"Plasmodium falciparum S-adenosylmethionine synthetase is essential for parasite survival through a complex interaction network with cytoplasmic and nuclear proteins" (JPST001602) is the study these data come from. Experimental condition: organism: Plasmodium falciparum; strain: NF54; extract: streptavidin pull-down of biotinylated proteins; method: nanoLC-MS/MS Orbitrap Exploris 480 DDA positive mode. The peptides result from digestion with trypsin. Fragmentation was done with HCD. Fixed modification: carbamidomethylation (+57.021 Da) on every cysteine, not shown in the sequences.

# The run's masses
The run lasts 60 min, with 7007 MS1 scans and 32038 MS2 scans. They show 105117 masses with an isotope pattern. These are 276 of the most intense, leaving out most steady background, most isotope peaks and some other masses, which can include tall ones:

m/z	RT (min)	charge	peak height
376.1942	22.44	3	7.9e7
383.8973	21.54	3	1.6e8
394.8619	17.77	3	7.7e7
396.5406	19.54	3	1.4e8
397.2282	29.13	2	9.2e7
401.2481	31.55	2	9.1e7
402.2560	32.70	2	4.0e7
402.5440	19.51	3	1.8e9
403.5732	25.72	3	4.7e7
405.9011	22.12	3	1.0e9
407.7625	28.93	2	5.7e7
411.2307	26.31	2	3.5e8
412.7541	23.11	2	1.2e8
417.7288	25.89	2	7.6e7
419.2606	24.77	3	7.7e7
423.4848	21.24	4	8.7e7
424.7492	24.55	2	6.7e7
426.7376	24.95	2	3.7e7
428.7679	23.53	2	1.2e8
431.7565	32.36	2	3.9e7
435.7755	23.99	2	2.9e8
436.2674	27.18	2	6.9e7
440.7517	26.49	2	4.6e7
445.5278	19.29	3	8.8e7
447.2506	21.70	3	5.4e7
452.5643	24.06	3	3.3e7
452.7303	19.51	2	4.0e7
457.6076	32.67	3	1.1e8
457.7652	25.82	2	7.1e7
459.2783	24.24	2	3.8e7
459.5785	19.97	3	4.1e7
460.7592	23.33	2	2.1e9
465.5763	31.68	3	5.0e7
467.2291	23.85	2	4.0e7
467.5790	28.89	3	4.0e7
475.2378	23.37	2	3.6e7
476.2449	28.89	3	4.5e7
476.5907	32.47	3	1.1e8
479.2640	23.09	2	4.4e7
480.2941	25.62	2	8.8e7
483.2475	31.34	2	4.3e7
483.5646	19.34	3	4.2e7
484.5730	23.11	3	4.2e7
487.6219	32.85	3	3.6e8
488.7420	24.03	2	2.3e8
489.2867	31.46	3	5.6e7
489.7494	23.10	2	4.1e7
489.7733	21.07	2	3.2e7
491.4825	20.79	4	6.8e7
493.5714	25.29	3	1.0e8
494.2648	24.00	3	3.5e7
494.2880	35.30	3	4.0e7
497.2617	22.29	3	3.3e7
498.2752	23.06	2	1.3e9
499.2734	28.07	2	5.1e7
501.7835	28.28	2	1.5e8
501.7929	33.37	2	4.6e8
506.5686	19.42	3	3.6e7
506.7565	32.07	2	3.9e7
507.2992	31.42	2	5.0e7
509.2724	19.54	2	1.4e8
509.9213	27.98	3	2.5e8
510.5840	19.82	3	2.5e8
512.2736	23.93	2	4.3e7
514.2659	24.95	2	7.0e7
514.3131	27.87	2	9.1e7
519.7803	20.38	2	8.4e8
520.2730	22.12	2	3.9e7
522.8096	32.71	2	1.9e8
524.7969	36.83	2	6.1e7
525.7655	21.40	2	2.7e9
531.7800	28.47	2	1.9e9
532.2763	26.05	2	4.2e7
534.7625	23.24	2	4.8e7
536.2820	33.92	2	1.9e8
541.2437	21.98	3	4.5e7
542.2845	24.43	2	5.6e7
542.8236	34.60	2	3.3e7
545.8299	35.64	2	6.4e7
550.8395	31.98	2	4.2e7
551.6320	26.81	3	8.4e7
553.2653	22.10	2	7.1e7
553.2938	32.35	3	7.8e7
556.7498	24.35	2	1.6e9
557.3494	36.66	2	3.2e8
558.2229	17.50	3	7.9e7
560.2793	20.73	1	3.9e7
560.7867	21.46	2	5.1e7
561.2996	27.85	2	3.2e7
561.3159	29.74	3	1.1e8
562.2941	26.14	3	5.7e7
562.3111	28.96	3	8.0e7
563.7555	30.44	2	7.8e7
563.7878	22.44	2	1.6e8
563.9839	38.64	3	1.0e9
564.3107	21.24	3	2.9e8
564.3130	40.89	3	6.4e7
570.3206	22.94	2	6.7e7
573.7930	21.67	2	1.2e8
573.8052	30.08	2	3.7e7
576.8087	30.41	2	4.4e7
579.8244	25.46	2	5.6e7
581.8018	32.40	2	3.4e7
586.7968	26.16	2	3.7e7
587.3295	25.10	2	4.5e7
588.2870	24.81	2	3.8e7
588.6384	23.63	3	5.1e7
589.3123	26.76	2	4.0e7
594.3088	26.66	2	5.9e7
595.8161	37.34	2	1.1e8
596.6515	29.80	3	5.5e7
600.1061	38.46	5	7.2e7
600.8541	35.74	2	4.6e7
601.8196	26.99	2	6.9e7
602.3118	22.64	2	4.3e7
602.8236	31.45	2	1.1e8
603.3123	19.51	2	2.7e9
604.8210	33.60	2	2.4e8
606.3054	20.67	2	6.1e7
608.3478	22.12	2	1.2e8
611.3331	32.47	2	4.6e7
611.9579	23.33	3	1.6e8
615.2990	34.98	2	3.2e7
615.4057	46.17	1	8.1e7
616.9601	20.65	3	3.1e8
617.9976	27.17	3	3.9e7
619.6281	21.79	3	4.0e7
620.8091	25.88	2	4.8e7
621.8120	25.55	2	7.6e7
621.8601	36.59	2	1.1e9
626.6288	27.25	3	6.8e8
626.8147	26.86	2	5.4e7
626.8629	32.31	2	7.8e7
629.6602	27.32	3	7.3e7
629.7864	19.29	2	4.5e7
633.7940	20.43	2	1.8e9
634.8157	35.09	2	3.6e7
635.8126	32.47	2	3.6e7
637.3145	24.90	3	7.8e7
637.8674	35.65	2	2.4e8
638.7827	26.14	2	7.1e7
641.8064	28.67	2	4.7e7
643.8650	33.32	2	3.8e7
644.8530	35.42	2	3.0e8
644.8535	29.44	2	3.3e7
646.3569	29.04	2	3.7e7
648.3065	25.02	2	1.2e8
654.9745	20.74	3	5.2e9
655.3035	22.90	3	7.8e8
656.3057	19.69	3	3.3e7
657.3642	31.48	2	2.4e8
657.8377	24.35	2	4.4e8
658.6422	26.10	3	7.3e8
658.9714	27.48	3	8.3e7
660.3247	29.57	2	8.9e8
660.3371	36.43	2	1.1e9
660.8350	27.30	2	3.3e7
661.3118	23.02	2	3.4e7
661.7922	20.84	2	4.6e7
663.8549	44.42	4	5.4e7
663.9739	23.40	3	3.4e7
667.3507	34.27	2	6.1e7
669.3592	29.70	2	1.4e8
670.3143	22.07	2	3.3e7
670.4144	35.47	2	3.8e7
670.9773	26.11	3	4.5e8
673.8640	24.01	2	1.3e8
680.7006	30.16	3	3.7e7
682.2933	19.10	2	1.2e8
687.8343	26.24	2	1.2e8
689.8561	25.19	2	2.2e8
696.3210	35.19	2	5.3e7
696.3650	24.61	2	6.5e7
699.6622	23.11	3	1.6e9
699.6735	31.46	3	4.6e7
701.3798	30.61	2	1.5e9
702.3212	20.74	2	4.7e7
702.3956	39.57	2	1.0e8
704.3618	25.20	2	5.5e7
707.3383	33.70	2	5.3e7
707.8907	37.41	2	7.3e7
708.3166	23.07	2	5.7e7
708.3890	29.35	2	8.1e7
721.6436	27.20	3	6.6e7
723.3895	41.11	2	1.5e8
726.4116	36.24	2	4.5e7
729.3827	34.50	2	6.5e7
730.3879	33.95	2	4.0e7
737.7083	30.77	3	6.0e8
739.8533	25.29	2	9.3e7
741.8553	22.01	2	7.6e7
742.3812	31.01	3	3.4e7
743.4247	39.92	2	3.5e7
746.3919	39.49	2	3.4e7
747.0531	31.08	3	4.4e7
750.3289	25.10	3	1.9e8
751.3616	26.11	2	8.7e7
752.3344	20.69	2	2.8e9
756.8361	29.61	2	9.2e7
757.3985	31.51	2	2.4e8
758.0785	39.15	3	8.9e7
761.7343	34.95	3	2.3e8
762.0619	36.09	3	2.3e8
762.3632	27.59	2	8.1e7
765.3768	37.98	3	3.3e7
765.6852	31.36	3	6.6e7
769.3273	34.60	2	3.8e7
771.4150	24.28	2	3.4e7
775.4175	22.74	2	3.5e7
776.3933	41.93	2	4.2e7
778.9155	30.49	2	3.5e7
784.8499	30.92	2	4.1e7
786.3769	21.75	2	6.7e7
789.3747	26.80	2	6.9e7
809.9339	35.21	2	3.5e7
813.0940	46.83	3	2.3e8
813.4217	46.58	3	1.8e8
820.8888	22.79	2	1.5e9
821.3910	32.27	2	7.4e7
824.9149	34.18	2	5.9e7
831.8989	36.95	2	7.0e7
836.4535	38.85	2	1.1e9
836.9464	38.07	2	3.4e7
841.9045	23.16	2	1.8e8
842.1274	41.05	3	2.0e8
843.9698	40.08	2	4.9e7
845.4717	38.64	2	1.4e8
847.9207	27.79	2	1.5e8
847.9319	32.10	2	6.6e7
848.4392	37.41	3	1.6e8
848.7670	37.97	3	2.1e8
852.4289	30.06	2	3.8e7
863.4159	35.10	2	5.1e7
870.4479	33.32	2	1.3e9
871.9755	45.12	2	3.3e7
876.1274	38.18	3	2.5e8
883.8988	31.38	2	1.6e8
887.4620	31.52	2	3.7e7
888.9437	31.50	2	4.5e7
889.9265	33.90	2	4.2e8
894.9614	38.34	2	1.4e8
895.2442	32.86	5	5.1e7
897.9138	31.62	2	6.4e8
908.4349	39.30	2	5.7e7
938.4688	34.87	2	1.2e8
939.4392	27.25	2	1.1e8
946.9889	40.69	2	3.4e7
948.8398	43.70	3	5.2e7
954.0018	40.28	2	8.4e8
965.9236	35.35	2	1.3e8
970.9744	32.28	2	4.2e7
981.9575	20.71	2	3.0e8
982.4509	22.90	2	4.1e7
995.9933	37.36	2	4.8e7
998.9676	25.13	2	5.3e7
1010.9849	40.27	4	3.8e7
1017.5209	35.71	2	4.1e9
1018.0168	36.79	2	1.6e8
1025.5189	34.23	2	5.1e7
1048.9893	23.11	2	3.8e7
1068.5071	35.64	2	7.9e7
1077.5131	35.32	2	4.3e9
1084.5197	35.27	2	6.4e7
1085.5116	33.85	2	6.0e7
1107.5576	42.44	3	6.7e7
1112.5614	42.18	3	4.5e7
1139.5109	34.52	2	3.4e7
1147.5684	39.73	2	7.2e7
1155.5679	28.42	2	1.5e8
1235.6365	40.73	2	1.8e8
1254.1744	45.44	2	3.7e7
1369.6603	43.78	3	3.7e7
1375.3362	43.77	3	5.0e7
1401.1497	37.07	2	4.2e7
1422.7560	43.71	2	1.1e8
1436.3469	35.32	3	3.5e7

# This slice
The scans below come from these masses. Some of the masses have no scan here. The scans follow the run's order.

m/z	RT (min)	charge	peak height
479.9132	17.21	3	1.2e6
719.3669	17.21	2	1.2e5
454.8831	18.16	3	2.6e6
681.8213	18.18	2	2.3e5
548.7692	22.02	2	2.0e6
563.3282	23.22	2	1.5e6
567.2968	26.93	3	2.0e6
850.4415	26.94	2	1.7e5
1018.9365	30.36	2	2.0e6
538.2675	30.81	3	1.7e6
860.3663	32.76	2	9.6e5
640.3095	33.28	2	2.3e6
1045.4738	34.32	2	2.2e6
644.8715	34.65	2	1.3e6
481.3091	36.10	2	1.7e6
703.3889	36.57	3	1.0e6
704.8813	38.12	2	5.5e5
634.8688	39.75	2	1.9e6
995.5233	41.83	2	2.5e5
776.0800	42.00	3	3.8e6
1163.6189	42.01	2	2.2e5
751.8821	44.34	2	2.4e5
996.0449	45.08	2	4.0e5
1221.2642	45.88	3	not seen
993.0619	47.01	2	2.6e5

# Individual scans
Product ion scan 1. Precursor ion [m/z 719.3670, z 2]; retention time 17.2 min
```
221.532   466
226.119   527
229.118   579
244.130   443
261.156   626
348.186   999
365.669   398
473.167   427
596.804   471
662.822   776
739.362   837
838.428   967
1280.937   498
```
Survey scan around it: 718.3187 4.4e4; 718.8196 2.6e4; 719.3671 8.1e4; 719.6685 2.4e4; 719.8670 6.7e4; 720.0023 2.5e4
Rank 1: IDENKVEYVSNK
Estimated probability: 0.99
Interpreted peaks:
261.156: y2+
348.186: y3+
739.362: y6+
838.428: y7+
662.822: y11++
229.118: b2+
244.130: y2-NH3+

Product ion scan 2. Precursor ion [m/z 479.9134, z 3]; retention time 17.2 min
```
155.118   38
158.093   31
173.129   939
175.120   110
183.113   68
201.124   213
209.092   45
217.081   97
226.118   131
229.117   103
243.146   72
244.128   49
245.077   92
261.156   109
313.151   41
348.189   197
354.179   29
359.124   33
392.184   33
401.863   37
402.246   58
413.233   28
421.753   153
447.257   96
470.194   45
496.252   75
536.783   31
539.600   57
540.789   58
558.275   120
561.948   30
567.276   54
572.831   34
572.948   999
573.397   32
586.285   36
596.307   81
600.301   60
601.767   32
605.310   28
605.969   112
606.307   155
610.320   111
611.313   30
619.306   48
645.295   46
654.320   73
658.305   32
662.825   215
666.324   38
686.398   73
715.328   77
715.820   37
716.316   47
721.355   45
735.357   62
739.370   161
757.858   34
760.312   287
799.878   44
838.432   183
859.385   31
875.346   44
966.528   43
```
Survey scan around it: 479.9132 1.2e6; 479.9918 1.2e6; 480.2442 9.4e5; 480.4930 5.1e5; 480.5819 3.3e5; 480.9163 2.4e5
The same neutral mass as scan 1, in a different charge state and at about the same time. Shared peaks include that scan's b2+, y2+, y3+, y6+, y7+ and y11++.
Rank 1: IDENKVEYVSNK
Estimated probability: 0.99
Interpreted peaks:
261.156: y2+
348.189: y3+
447.257: y4+
610.320: y5+
739.370: y6+
838.432: y7+
966.528: y8+
540.789: y9++
605.310: y10++
662.825: y11++
229.117: b2+
600.301: b5+
243.146: y2-H2O+
244.128: y2-NH3+
721.355: y6-H2O+
596.307: y10-H2O++
201.124: a2+
392.184: internal VEY

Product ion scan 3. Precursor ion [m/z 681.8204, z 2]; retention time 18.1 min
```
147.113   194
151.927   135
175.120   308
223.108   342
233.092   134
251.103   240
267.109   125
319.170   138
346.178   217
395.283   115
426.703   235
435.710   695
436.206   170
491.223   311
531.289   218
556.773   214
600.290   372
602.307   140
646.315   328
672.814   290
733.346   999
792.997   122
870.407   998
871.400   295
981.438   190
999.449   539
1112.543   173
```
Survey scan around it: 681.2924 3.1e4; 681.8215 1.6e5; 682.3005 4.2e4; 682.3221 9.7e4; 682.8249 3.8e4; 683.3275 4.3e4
Rank 1: YSLEHSDNIER
Estimated probability: 0.99
Interpreted peaks:
175.120: y1+
531.289: y4+
646.315: y5+
733.346: y6+
870.407: y7+
435.710: y7++
999.449: y8+
1112.543: y9+
556.773: y9++
600.290: y10++
251.103: b2+
426.703: y7-H2O++
981.438: y8-H2O+
491.223: y8-H2O++
233.092: b2-H2O+
346.178: b3-H2O+
223.108: a2+
672.814: prec-H2O++
267.109: internal EH

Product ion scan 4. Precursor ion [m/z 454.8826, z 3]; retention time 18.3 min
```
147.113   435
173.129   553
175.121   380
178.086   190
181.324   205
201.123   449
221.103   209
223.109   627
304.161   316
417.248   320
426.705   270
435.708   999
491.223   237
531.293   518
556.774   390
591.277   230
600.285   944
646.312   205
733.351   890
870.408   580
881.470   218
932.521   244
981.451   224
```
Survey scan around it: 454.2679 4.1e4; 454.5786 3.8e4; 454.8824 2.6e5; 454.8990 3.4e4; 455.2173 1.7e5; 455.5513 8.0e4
Same neutral mass as scan 3, in a different charge state and at about the same time. Recurring here: scan 3's y1+, y4+, y5+, y6+, y7+, y7++, y9++ and y10++.
Rank 1: YSLEHSDNIER
Estimated probability: 0.99
Interpreted peaks:
175.121: y1+
304.161: y2+
417.248: y3+
531.293: y4+
646.312: y5+
733.351: y6+
870.408: y7+
435.708: y7++
556.774: y9++
600.285: y10++
426.705: y7-H2O++
981.451: y8-H2O+
491.223: y8-H2O++
591.277: y10-H2O++
223.109: a2+
173.129: internal SL-CO
201.123: internal SL

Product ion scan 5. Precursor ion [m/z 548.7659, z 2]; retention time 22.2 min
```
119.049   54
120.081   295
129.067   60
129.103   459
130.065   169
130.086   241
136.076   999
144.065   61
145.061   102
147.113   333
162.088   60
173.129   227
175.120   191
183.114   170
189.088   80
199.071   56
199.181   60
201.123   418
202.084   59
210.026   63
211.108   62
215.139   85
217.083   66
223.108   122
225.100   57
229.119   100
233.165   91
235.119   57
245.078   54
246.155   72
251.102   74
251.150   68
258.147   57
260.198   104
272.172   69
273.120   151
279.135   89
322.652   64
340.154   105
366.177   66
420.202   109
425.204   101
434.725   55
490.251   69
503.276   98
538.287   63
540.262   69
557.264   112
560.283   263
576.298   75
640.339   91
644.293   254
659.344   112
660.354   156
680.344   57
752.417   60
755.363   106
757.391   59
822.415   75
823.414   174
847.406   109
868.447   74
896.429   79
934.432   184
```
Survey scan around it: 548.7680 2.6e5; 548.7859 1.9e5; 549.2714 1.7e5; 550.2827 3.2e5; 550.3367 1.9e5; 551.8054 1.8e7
Rank 1: (-17.03)-QVELSHMNR
Estimated probability: 0.99
Interpreted peaks:
175.120: y1+
420.202: y3+
557.264: y4+
279.135: y4++
644.293: y5+
322.652: y5++
757.391: y6+
211.108: b2+
340.154: b3+
540.262: b5+
183.114: a2+

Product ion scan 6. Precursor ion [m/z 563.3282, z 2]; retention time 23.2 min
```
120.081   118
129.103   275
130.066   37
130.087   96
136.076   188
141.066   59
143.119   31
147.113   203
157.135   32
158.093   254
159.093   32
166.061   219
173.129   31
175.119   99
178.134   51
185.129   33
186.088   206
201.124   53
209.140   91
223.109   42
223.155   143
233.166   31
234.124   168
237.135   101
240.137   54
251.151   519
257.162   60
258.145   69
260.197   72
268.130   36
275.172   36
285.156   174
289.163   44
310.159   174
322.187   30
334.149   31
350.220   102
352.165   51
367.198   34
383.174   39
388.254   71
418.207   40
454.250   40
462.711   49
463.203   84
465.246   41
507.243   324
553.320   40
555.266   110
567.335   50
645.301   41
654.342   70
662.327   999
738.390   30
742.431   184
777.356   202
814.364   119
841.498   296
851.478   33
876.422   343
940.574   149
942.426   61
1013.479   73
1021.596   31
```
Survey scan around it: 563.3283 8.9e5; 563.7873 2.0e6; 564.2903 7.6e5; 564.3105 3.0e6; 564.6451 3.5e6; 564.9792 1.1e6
Rank 1: NAVVK(+226.08)IQK
Estimated probability: 0.90
Interpreted peaks:
147.113: y1+
275.172: y2+
388.254: y3+
742.431: y4+
841.498: y5+
940.574: y6+
186.088: b2+
285.156: b3+
738.390: b5+
851.478: b6+
129.103: y1-H2O+
130.087: y1-NH3+
258.145: y2-NH3+
268.130: b3-NH3+
367.198: b4-NH3+
158.093: a2+
257.162: a3+
553.320: internal VVK(+226.08)
567.335: internal VK(+226.08)I

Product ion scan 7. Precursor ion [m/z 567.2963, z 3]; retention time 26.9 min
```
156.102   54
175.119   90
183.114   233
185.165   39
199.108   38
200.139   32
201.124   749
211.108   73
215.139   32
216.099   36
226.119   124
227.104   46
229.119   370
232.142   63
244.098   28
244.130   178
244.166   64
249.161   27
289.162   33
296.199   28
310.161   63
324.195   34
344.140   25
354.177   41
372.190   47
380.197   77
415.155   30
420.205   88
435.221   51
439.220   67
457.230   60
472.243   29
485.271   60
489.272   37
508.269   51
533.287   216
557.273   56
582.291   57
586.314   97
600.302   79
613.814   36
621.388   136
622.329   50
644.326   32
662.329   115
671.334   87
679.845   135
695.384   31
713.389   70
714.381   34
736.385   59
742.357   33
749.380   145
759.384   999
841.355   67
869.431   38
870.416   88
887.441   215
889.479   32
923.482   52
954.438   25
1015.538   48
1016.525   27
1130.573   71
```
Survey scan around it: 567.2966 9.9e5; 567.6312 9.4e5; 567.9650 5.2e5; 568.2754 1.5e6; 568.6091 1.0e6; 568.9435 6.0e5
Rank 1: EVIDIDKQPELMNR
Estimated probability: 0.99
Interpreted peaks:
175.119: y1+
289.162: y2+
420.205: y3+
533.287: y4+
662.329: y5+
759.384: y6+
380.197: y6++
887.441: y7+
1015.538: y8+
508.269: y8++
1130.573: y9+
622.329: y10++
679.845: y11++
736.385: y12++
229.119: b2+
457.230: b4+
644.326: y5-H2O+
742.357: y6-NH3+
869.431: y7-H2O+
870.416: y7-NH3+
435.221: y7-H2O++
557.273: y9-NH3++
613.814: y10-NH3++
671.334: y11-NH3++
211.108: b2-H2O+
324.195: b3-H2O+
439.220: b4-H2O+
923.482: b8-H2O+
201.124: a2+
199.108: internal PE-CO
226.119: internal QP
227.104: internal PE
244.130: internal DK
372.190: internal DKQ
472.243: internal DIDK
485.271: internal IDKQ

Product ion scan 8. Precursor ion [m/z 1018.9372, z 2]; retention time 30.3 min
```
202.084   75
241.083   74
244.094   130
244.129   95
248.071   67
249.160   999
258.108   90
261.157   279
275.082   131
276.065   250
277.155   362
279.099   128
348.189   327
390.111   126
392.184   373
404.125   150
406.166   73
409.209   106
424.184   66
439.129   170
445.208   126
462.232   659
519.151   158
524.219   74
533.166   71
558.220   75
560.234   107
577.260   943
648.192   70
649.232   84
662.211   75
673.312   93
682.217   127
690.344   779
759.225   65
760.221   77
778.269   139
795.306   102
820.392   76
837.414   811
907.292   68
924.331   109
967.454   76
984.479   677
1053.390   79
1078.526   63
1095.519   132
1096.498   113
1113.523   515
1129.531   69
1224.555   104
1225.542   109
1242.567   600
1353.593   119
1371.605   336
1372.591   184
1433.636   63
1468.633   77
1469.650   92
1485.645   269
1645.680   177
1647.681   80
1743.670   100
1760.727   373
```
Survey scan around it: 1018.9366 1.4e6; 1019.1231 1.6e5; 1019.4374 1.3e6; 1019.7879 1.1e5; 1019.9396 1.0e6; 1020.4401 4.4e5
Rank 1: IYDCNEEEFFLDNSNK
Estimated probability: 0.99
Interpreted peaks:
261.157: y2+
348.189: y3+
462.232: y4+
577.260: y5+
690.344: y6+
837.414: y7+
984.479: y8+
1113.523: y9+
1242.567: y10+
1371.605: y11+
1485.645: y12+
1645.680: y13+
1760.727: y14+
277.155: b2+
392.184: b3+
795.306: b6+
924.331: b7+
1053.390: b8+
244.129: y2-NH3+
445.208: y4-NH3+
560.234: y5-NH3+
673.312: y6-NH3+
820.392: y7-NH3+
967.454: y8-NH3+
1095.519: y9-H2O+
1096.498: y9-NH3+
1224.555: y10-H2O+
1225.542: y10-NH3+
1353.593: y11-H2O+
1468.633: y12-NH3+
1743.670: y14-NH3+
649.232: b5-NH3+
778.269: b6-NH3+
249.160: a2+
202.084: internal NS
244.094: internal NE
248.071: internal DC-CO
275.082: internal CN
276.065: internal DC
279.099: internal YD
390.111: internal DCN
404.125: internal CNE
424.184: internal EFF
439.129: internal YDC
519.151: internal DCNE
533.166: internal CNEE

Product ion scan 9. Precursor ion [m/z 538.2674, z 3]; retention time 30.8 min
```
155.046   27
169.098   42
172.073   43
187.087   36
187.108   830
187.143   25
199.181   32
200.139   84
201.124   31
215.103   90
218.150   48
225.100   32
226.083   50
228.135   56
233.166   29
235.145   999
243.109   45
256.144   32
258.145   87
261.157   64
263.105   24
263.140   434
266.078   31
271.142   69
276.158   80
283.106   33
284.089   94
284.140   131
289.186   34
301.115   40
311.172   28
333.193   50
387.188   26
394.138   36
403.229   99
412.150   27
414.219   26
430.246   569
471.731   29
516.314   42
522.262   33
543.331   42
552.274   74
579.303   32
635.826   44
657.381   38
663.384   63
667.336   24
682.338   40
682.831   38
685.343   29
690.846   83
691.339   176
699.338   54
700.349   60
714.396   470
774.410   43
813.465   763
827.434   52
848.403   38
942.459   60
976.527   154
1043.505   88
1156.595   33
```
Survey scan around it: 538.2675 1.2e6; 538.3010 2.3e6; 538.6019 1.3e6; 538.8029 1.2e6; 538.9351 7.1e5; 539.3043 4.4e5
Rank 1: DVQNLTDKFFEEK
Estimated probability: 0.99
Interpreted peaks:
276.158: y2+
552.274: y4+
699.338: y5+
827.434: y6+
414.219: y6++
942.459: y7+
471.731: y7++
1043.505: y8+
522.262: y8++
1156.595: y9+
635.826: y10++
215.103: b2+
258.145: y2-H2O+
387.188: y3-H2O+
690.846: y11-H2O++
691.339: y11-NH3++
187.108: a2+

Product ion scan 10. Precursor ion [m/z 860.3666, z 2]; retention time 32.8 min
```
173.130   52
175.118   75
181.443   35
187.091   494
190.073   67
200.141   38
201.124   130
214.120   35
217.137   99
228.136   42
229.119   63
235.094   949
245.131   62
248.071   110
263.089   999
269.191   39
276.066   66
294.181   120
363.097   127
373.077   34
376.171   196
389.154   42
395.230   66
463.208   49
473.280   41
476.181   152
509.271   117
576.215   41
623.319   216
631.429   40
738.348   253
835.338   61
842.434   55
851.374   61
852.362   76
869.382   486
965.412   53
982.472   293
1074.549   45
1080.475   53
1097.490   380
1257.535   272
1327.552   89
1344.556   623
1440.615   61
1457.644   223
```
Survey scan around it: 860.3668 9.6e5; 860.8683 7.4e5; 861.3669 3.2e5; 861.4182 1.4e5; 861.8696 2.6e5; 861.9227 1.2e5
Rank 1: MMLSCDIMDNNTFK
Estimated probability: 0.99
Interpreted peaks:
294.181: y2+
395.230: y3+
509.271: y4+
623.319: y5+
738.348: y6+
869.382: y7+
982.472: y8+
1097.490: y9+
1257.535: y10+
1344.556: y11+
1457.644: y12+
263.089: b2+
376.171: b3+
463.208: b4+
852.362: y7-NH3+
1080.475: y9-NH3+
1327.552: y11-NH3+
1440.615: y12-NH3+
235.094: a2+
851.374: prec-H2O++
173.130: internal LS-CO
201.124: internal LS
217.137: internal ML-CO
229.119: internal DI
245.131: internal ML
248.071: internal SC
276.066: internal CD
363.097: internal SCD
476.181: internal LSCD

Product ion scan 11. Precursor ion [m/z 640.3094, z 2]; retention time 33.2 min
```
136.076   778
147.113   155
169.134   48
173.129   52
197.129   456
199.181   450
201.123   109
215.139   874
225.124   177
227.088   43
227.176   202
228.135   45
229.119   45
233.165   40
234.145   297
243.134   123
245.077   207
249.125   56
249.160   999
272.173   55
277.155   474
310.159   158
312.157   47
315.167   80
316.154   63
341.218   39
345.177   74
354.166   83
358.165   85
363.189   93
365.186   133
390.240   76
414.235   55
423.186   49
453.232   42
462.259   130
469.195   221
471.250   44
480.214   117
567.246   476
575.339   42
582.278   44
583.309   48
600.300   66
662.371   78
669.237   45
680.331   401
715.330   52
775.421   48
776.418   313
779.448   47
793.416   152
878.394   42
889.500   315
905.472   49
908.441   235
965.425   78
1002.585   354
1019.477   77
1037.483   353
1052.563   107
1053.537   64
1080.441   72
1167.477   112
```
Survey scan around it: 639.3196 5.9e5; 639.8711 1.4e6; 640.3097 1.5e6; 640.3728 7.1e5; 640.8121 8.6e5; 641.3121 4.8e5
Rank 1: EIEDLLSDMSK
Estimated probability: 0.99
Interpreted peaks:
147.113: y1+
234.145: y2+
365.186: y3+
480.214: y4+
567.246: y5+
680.331: y6+
793.416: y7+
908.441: y8+
1037.483: y9+
243.134: b2+
1019.477: y9-H2O+
225.124: b2-H2O+
354.166: b3-H2O+
469.195: b4-H2O+
582.278: b5-H2O+
215.139: a2+
358.165: internal IED
471.250: internal IEDL
Looks chimeric with: YIILNSIVESK, 2+, precursor 639.87. Ions: b2+ 277.155, y3+ 363.189, b3+ 390.240, y4+ 462.259, y5+ 575.339, y6+ 662.371, y7+ 776.418, y8+ 889.500, y9+ 1002.585

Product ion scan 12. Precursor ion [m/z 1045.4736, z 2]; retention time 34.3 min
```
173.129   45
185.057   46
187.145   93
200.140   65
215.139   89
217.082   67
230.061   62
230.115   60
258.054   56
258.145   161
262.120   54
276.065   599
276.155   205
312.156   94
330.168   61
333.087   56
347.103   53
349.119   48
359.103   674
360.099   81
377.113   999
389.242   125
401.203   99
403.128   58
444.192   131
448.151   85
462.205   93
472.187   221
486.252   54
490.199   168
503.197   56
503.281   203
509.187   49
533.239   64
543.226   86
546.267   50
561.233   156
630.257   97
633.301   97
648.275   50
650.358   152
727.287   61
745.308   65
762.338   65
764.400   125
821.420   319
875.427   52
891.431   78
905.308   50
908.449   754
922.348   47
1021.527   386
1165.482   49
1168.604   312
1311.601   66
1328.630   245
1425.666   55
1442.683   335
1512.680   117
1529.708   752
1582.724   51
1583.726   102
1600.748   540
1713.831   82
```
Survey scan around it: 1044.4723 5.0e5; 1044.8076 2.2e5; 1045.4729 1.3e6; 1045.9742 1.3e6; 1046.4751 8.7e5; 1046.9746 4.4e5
Rank 1: CDTLASNCFLSGNFNIEK
Estimated probability: 0.99
Interpreted peaks:
276.155: y2+
389.242: y3+
503.281: y4+
650.358: y5+
764.400: y6+
821.420: y7+
908.449: y8+
1021.527: y9+
1168.604: y10+
1328.630: y11+
1442.683: y12+
1529.708: y13+
1600.748: y14+
1713.831: y15+
276.065: b2+
377.113: b3+
490.199: b4+
561.233: b5+
648.275: b6+
922.348: b8+
258.145: y2-H2O+
486.252: y4-NH3+
891.431: y8-NH3+
1311.601: y11-NH3+
1425.666: y12-NH3+
1512.680: y13-NH3+
1582.724: y14-H2O+
1583.726: y14-NH3+
258.054: b2-H2O+
359.103: b3-H2O+
472.187: b4-H2O+
543.226: b5-H2O+
630.257: b6-H2O+
905.308: b8-NH3+
1165.482: b10-NH3+
349.119: a3+
462.205: a4+
533.239: a5+
187.145: internal TL-CO
215.139: internal TL
217.082: internal DT
262.120: internal NF
312.156: internal DTL-H2O
330.168: internal DTL
401.203: internal DTLA

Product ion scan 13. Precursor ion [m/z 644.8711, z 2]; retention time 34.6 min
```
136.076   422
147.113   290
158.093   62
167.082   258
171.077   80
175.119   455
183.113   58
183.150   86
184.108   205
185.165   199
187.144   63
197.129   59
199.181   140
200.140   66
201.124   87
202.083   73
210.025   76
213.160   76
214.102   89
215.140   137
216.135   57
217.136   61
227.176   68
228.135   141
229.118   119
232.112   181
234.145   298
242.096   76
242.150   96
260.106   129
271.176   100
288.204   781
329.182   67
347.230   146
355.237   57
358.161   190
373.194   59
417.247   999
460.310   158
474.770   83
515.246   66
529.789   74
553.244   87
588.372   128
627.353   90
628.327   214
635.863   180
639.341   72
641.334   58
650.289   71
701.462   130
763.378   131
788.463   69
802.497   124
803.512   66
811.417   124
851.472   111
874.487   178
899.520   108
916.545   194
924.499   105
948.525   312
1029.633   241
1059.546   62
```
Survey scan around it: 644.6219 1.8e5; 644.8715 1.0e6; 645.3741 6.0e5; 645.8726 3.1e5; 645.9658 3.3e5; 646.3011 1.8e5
Rank 1: QMLNTLQLLSK
Estimated probability: 0.99
Interpreted peaks:
147.113: y1+
234.145: y2+
347.230: y3+
460.310: y4+
588.372: y5+
701.462: y6+
802.497: y7+
916.545: y8+
1029.633: y9+
260.106: b2+
373.194: b3+
216.135: y2-H2O+
899.520: y8-NH3+
242.096: b2-H2O+
811.417: b7-H2O+
924.499: b8-H2O+
232.112: a2+
635.863: prec-H2O++
329.182: internal LNT
355.237: internal LQL

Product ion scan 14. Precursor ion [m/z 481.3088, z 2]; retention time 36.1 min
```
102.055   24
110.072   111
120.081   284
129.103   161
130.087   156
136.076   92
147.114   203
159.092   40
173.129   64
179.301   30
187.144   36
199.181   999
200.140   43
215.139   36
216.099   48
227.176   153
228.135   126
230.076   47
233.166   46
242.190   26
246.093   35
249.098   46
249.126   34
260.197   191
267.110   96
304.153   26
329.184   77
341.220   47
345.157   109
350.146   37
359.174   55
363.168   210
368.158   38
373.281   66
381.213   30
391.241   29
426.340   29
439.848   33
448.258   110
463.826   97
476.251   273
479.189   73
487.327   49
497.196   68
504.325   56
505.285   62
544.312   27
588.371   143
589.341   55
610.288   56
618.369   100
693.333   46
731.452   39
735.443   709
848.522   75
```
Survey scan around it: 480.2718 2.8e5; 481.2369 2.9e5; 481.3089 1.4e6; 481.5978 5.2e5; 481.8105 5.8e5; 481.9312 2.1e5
Rank 1: LIFTNLIK
Estimated probability: 0.90
Lower-ranked matches: LLFTNILK 0.05
Mass alone cannot separate the I and L versions.
Interpreted peaks (top candidate):
147.114: y1+
260.197: y2+
373.281: y3+
487.327: y4+
588.371: y5+
735.443: y6+
848.522: y7+
227.176: b2+
589.341: b5+
129.103: y1-H2O+
130.087: y1-NH3+
199.181: a2+
200.140: internal NL-CO
216.099: internal TN
228.135: internal NL
249.126: internal FT
329.184: internal TNL
341.220: internal NLI
345.157: internal FTN-H2O
363.168: internal FTN
476.251: internal IFTN
120.081: Imm-F
Looks chimeric with: EHTEITILNMLK, 3+, precursor 481.26. Ions: b2+ 267.110, b3+ 368.158, y4+ 505.285, b5+ 610.288, y5+ 618.369, y6+ 731.452

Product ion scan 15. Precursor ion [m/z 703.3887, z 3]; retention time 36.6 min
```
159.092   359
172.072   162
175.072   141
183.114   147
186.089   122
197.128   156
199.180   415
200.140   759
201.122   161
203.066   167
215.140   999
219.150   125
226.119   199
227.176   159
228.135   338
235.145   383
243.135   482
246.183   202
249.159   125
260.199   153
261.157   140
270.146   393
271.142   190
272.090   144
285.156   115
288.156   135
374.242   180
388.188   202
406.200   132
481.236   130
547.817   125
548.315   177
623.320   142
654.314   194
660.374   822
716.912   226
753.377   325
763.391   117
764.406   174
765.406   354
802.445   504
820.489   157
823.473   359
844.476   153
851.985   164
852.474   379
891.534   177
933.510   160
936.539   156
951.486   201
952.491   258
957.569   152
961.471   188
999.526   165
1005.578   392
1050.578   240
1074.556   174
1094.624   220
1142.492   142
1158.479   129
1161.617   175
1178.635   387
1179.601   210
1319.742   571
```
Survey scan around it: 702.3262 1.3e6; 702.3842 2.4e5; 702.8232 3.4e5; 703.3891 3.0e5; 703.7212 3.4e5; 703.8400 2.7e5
Rank 1: ELYVGNIPQHIDIQEIVK
Estimated probability: 0.99
Interpreted peaks:
246.183: y2+
844.476: y7+
957.569: y8+
1094.624: y9+
547.817: y9++
1319.742: y11+
660.374: y11++
716.912: y12++
802.445: y14++
851.985: y15++
933.510: y16++
243.135: b2+
406.200: b3+
388.188: b3-H2O+
215.140: a2+
271.142: internal VGN
285.156: internal GNI

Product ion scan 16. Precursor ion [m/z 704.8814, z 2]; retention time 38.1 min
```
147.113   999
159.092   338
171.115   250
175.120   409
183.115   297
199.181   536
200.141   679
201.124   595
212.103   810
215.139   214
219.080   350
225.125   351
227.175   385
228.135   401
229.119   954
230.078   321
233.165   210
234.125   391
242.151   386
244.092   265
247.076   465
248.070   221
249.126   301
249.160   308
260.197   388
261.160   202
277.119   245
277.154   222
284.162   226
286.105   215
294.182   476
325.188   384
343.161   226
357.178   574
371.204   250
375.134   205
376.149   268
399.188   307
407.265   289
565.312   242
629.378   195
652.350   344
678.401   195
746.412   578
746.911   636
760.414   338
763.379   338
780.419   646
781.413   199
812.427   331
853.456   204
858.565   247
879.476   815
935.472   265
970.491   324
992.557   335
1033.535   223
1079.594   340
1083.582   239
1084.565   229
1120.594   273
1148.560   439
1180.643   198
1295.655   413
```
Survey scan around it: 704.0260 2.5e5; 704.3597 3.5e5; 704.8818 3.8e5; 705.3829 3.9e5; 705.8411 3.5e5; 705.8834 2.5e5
Rank 1: IDTSLVQNMIFK
Estimated probability: 0.99
Interpreted peaks:
147.113: y1+
294.182: y2+
407.265: y3+
652.350: y5+
879.476: y7+
992.557: y8+
1079.594: y9+
1180.643: y10+
229.119: b2+
277.154: y2-NH3+
763.379: y6-NH3+
399.188: b4-H2O+
201.124: a2+

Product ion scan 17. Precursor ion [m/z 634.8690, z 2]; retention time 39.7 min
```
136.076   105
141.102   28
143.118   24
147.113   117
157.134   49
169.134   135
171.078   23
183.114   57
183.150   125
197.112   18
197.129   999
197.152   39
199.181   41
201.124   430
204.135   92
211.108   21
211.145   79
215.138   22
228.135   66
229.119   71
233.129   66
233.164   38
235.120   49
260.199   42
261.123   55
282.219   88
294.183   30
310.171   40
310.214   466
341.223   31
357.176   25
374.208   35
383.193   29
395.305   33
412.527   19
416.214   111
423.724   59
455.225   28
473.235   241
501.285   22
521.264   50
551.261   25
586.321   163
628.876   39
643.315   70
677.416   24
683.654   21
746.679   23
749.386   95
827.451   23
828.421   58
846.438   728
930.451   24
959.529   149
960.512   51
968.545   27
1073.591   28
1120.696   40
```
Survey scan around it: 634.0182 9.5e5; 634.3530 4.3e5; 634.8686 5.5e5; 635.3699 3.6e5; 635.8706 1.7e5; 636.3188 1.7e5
Rank 1: no reliable match

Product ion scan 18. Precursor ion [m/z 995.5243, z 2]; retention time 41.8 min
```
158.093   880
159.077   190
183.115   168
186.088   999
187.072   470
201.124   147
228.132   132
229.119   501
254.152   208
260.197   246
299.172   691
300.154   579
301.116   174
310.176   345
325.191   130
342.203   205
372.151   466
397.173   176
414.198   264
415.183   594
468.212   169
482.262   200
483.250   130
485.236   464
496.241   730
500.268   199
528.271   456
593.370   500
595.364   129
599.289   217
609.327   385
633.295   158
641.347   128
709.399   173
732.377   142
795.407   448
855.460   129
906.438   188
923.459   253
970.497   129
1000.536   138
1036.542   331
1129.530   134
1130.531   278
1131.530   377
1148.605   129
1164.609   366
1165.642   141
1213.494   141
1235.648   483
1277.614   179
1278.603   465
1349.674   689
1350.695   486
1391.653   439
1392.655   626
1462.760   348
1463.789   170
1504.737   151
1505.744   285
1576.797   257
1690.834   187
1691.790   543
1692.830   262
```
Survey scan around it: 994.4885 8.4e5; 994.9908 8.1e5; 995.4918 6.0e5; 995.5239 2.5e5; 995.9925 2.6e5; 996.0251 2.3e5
Rank 1: GEIDLLNAQIQWIGEYK
Estimated probability: 0.99
Interpreted peaks:
310.176: y2+
496.241: y4+
609.327: y5+
795.407: y6+
923.459: y7+
1036.542: y8+
1164.609: y9+
1235.648: y10+
1349.674: y11+
1462.760: y12+
187.072: b2+
300.154: b3+
415.183: b4+
528.271: b5+
641.347: b6+
906.438: y7-NH3+
397.173: b4-H2O+
159.077: a2+
500.268: a5+
342.203: internal IDL
Looks chimeric with: NAIDALNFCNFDGYILK, 2+, precursor 994.49. Ions: b2+ 186.088, y2+ 260.197, b3+ 299.172, b4+ 414.198, b5+ 485.236, y5+ 593.370, y7+ 855.460, y9+ 1129.530

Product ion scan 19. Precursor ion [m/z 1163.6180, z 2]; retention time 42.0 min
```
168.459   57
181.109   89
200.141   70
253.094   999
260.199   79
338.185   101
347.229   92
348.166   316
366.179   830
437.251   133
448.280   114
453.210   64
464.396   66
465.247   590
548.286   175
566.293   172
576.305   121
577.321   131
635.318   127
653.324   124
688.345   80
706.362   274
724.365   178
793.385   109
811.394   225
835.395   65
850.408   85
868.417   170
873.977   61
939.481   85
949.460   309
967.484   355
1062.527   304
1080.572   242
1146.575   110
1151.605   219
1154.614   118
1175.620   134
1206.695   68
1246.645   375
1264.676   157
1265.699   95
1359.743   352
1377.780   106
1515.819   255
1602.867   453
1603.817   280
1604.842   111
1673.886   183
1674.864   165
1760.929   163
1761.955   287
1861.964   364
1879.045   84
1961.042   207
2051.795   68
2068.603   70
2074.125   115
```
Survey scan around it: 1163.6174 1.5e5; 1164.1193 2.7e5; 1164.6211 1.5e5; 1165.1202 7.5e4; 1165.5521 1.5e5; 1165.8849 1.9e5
Rank 1: HDIVTSASGVIALLNEEETSLK
Estimated probability: 0.99
Interpreted peaks:
260.199: y2+
347.229: y3+
448.280: y4+
577.321: y5+
706.362: y6+
835.395: y7+
949.460: y8+
1062.527: y9+
1175.620: y10+
1246.645: y11+
1359.743: y12+
1515.819: y14+
1602.867: y15+
1673.886: y16+
1760.929: y17+
1861.964: y18+
1961.042: y19+
2074.125: y20+
253.094: b2+
366.179: b3+
465.247: b4+
566.293: b5+
653.324: b6+
724.365: b7+
811.394: b8+
868.417: b9+
967.484: b10+
1080.572: b11+
1151.605: b12+
576.305: b12++
1264.676: b13+
1377.780: b14+
688.345: y6-H2O+
348.166: b3-H2O+
548.286: b5-H2O+
635.318: b6-H2O+
793.385: b8-H2O+
850.408: b9-H2O+
1603.817: b16-NH3+
338.185: a3+
437.251: a4+
1154.614: prec-H2O++

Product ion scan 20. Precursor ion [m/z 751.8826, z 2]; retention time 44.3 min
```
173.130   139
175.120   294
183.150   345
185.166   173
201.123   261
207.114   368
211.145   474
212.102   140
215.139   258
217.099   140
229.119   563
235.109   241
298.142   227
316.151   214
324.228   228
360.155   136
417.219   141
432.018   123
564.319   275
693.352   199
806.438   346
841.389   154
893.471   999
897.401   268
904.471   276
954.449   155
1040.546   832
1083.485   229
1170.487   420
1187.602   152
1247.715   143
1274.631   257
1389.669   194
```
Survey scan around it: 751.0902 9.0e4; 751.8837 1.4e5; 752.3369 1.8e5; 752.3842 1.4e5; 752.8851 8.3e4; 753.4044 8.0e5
Rank 1: LDSFFSLEFLER
Estimated probability: 0.99
Interpreted peaks:
175.120: y1+
564.319: y4+
693.352: y5+
806.438: y6+
893.471: y7+
1040.546: y8+
1187.602: y9+
1274.631: y10+
1389.669: y11+
229.119: b2+
316.151: b3+
298.142: b3-H2O+
201.123: a2+
207.114: internal SF-CO
217.099: internal SF-H2O
235.109: internal SF

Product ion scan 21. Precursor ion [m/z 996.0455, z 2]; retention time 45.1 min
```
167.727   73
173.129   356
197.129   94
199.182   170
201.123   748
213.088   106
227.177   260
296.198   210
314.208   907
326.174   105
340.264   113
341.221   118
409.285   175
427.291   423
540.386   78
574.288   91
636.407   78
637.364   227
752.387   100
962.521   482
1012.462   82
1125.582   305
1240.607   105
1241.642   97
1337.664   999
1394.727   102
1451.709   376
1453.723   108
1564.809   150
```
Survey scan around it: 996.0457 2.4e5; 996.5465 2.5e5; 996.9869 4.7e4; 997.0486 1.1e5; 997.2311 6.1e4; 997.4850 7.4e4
Rank 1: TVILLNPDYPLDTFLEK
Estimated probability: 0.99
Interpreted peaks:
637.364: y5+
752.387: y6+
962.521: y8+
1125.582: y9+
1240.607: y10+
1337.664: y11+
1451.709: y12+
1564.809: y13+
201.123: b2+
314.208: b3+
427.291: b4+
296.198: b3-H2O+
409.285: b4-H2O+
636.407: b6-H2O+
173.129: a2+
199.182: internal IL-CO
213.088: internal PD
227.177: internal IL
341.221: internal LLN
574.288: internal PLDTF

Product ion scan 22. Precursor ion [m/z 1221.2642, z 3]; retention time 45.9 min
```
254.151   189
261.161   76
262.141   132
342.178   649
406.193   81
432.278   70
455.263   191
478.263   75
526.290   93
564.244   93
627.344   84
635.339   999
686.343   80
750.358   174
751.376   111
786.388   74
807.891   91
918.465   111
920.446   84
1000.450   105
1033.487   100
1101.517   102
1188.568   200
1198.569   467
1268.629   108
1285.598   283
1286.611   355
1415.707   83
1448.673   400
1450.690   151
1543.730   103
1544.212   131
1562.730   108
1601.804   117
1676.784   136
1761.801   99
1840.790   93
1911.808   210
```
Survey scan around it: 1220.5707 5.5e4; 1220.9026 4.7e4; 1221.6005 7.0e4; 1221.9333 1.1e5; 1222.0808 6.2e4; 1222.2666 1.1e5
Rank 1: NNLIATGGNDGQLFITDIENLYSPTSYDPYLDK
Estimated probability: 0.90
Interpreted peaks:
262.141: y2+
635.339: y5+
750.358: y6+
1000.450: y8+
1101.517: y9+
1198.569: y10+
1285.598: y11+
1448.673: y12+
342.178: b3+
455.263: b4+
526.290: b5+
627.344: b6+
1268.629: b13+
1415.707: b14+
1543.730: y13-H2O+
1188.568: y20-H2O++
261.161: internal LF
1286.611: y11+ 13C

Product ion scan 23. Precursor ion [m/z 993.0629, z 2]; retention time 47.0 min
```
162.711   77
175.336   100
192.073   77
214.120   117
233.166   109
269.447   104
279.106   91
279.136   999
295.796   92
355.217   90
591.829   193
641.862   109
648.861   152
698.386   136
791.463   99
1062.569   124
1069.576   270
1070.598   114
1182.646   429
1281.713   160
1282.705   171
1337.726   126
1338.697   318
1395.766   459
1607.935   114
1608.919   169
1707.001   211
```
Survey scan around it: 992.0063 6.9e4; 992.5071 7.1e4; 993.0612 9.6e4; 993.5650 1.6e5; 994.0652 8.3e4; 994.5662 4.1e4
Rank 1: LVTINHIYDIVNIVVPY
Estimated probability: 0.90
Interpreted peaks:
279.136: y2+
791.463: b7+
1069.576: b9+
1182.646: b10+
591.829: b10++
1281.713: b11+
1395.766: b12+
698.386: b12++
1607.935: b14+
1707.001: b15+
214.120: internal VN

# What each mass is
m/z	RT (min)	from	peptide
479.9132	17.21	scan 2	IDENKVEYVSNK
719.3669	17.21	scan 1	IDENKVEYVSNK
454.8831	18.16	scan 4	YSLEHSDNIER
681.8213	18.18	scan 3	YSLEHSDNIER
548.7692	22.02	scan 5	(-17.03)-QVELSHMNR
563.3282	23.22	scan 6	NAVVK(+226.08)IQK
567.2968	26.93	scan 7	EVIDIDKQPELMNR
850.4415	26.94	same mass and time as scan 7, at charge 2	EVIDIDKQPELMNR
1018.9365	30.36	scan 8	IYDCNEEEFFLDNSNK
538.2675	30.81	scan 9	DVQNLTDKFFEEK
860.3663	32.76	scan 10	MMLSCDIMDNNTFK
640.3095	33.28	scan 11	EIEDLLSDMSK
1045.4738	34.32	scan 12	CDTLASNCFLSGNFNIEK
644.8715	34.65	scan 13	QMLNTLQLLSK
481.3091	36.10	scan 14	LIFTNLIK
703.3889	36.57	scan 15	ELYVGNIPQHIDIQEIVK
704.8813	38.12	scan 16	IDTSLVQNMIFK
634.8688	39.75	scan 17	unknown
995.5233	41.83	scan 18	GEIDLLNAQIQWIGEYK
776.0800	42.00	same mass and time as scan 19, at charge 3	HDIVTSASGVIALLNEEETSLK
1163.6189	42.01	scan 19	HDIVTSASGVIALLNEEETSLK
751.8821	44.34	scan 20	LDSFFSLEFLER
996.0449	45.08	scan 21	TVILLNPDYPLDTFLEK
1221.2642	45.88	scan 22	NNLIATGGNDGQLFITDIENLYSPTSYDPYLDK
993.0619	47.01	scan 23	LVTINHIYDIVNIVVPY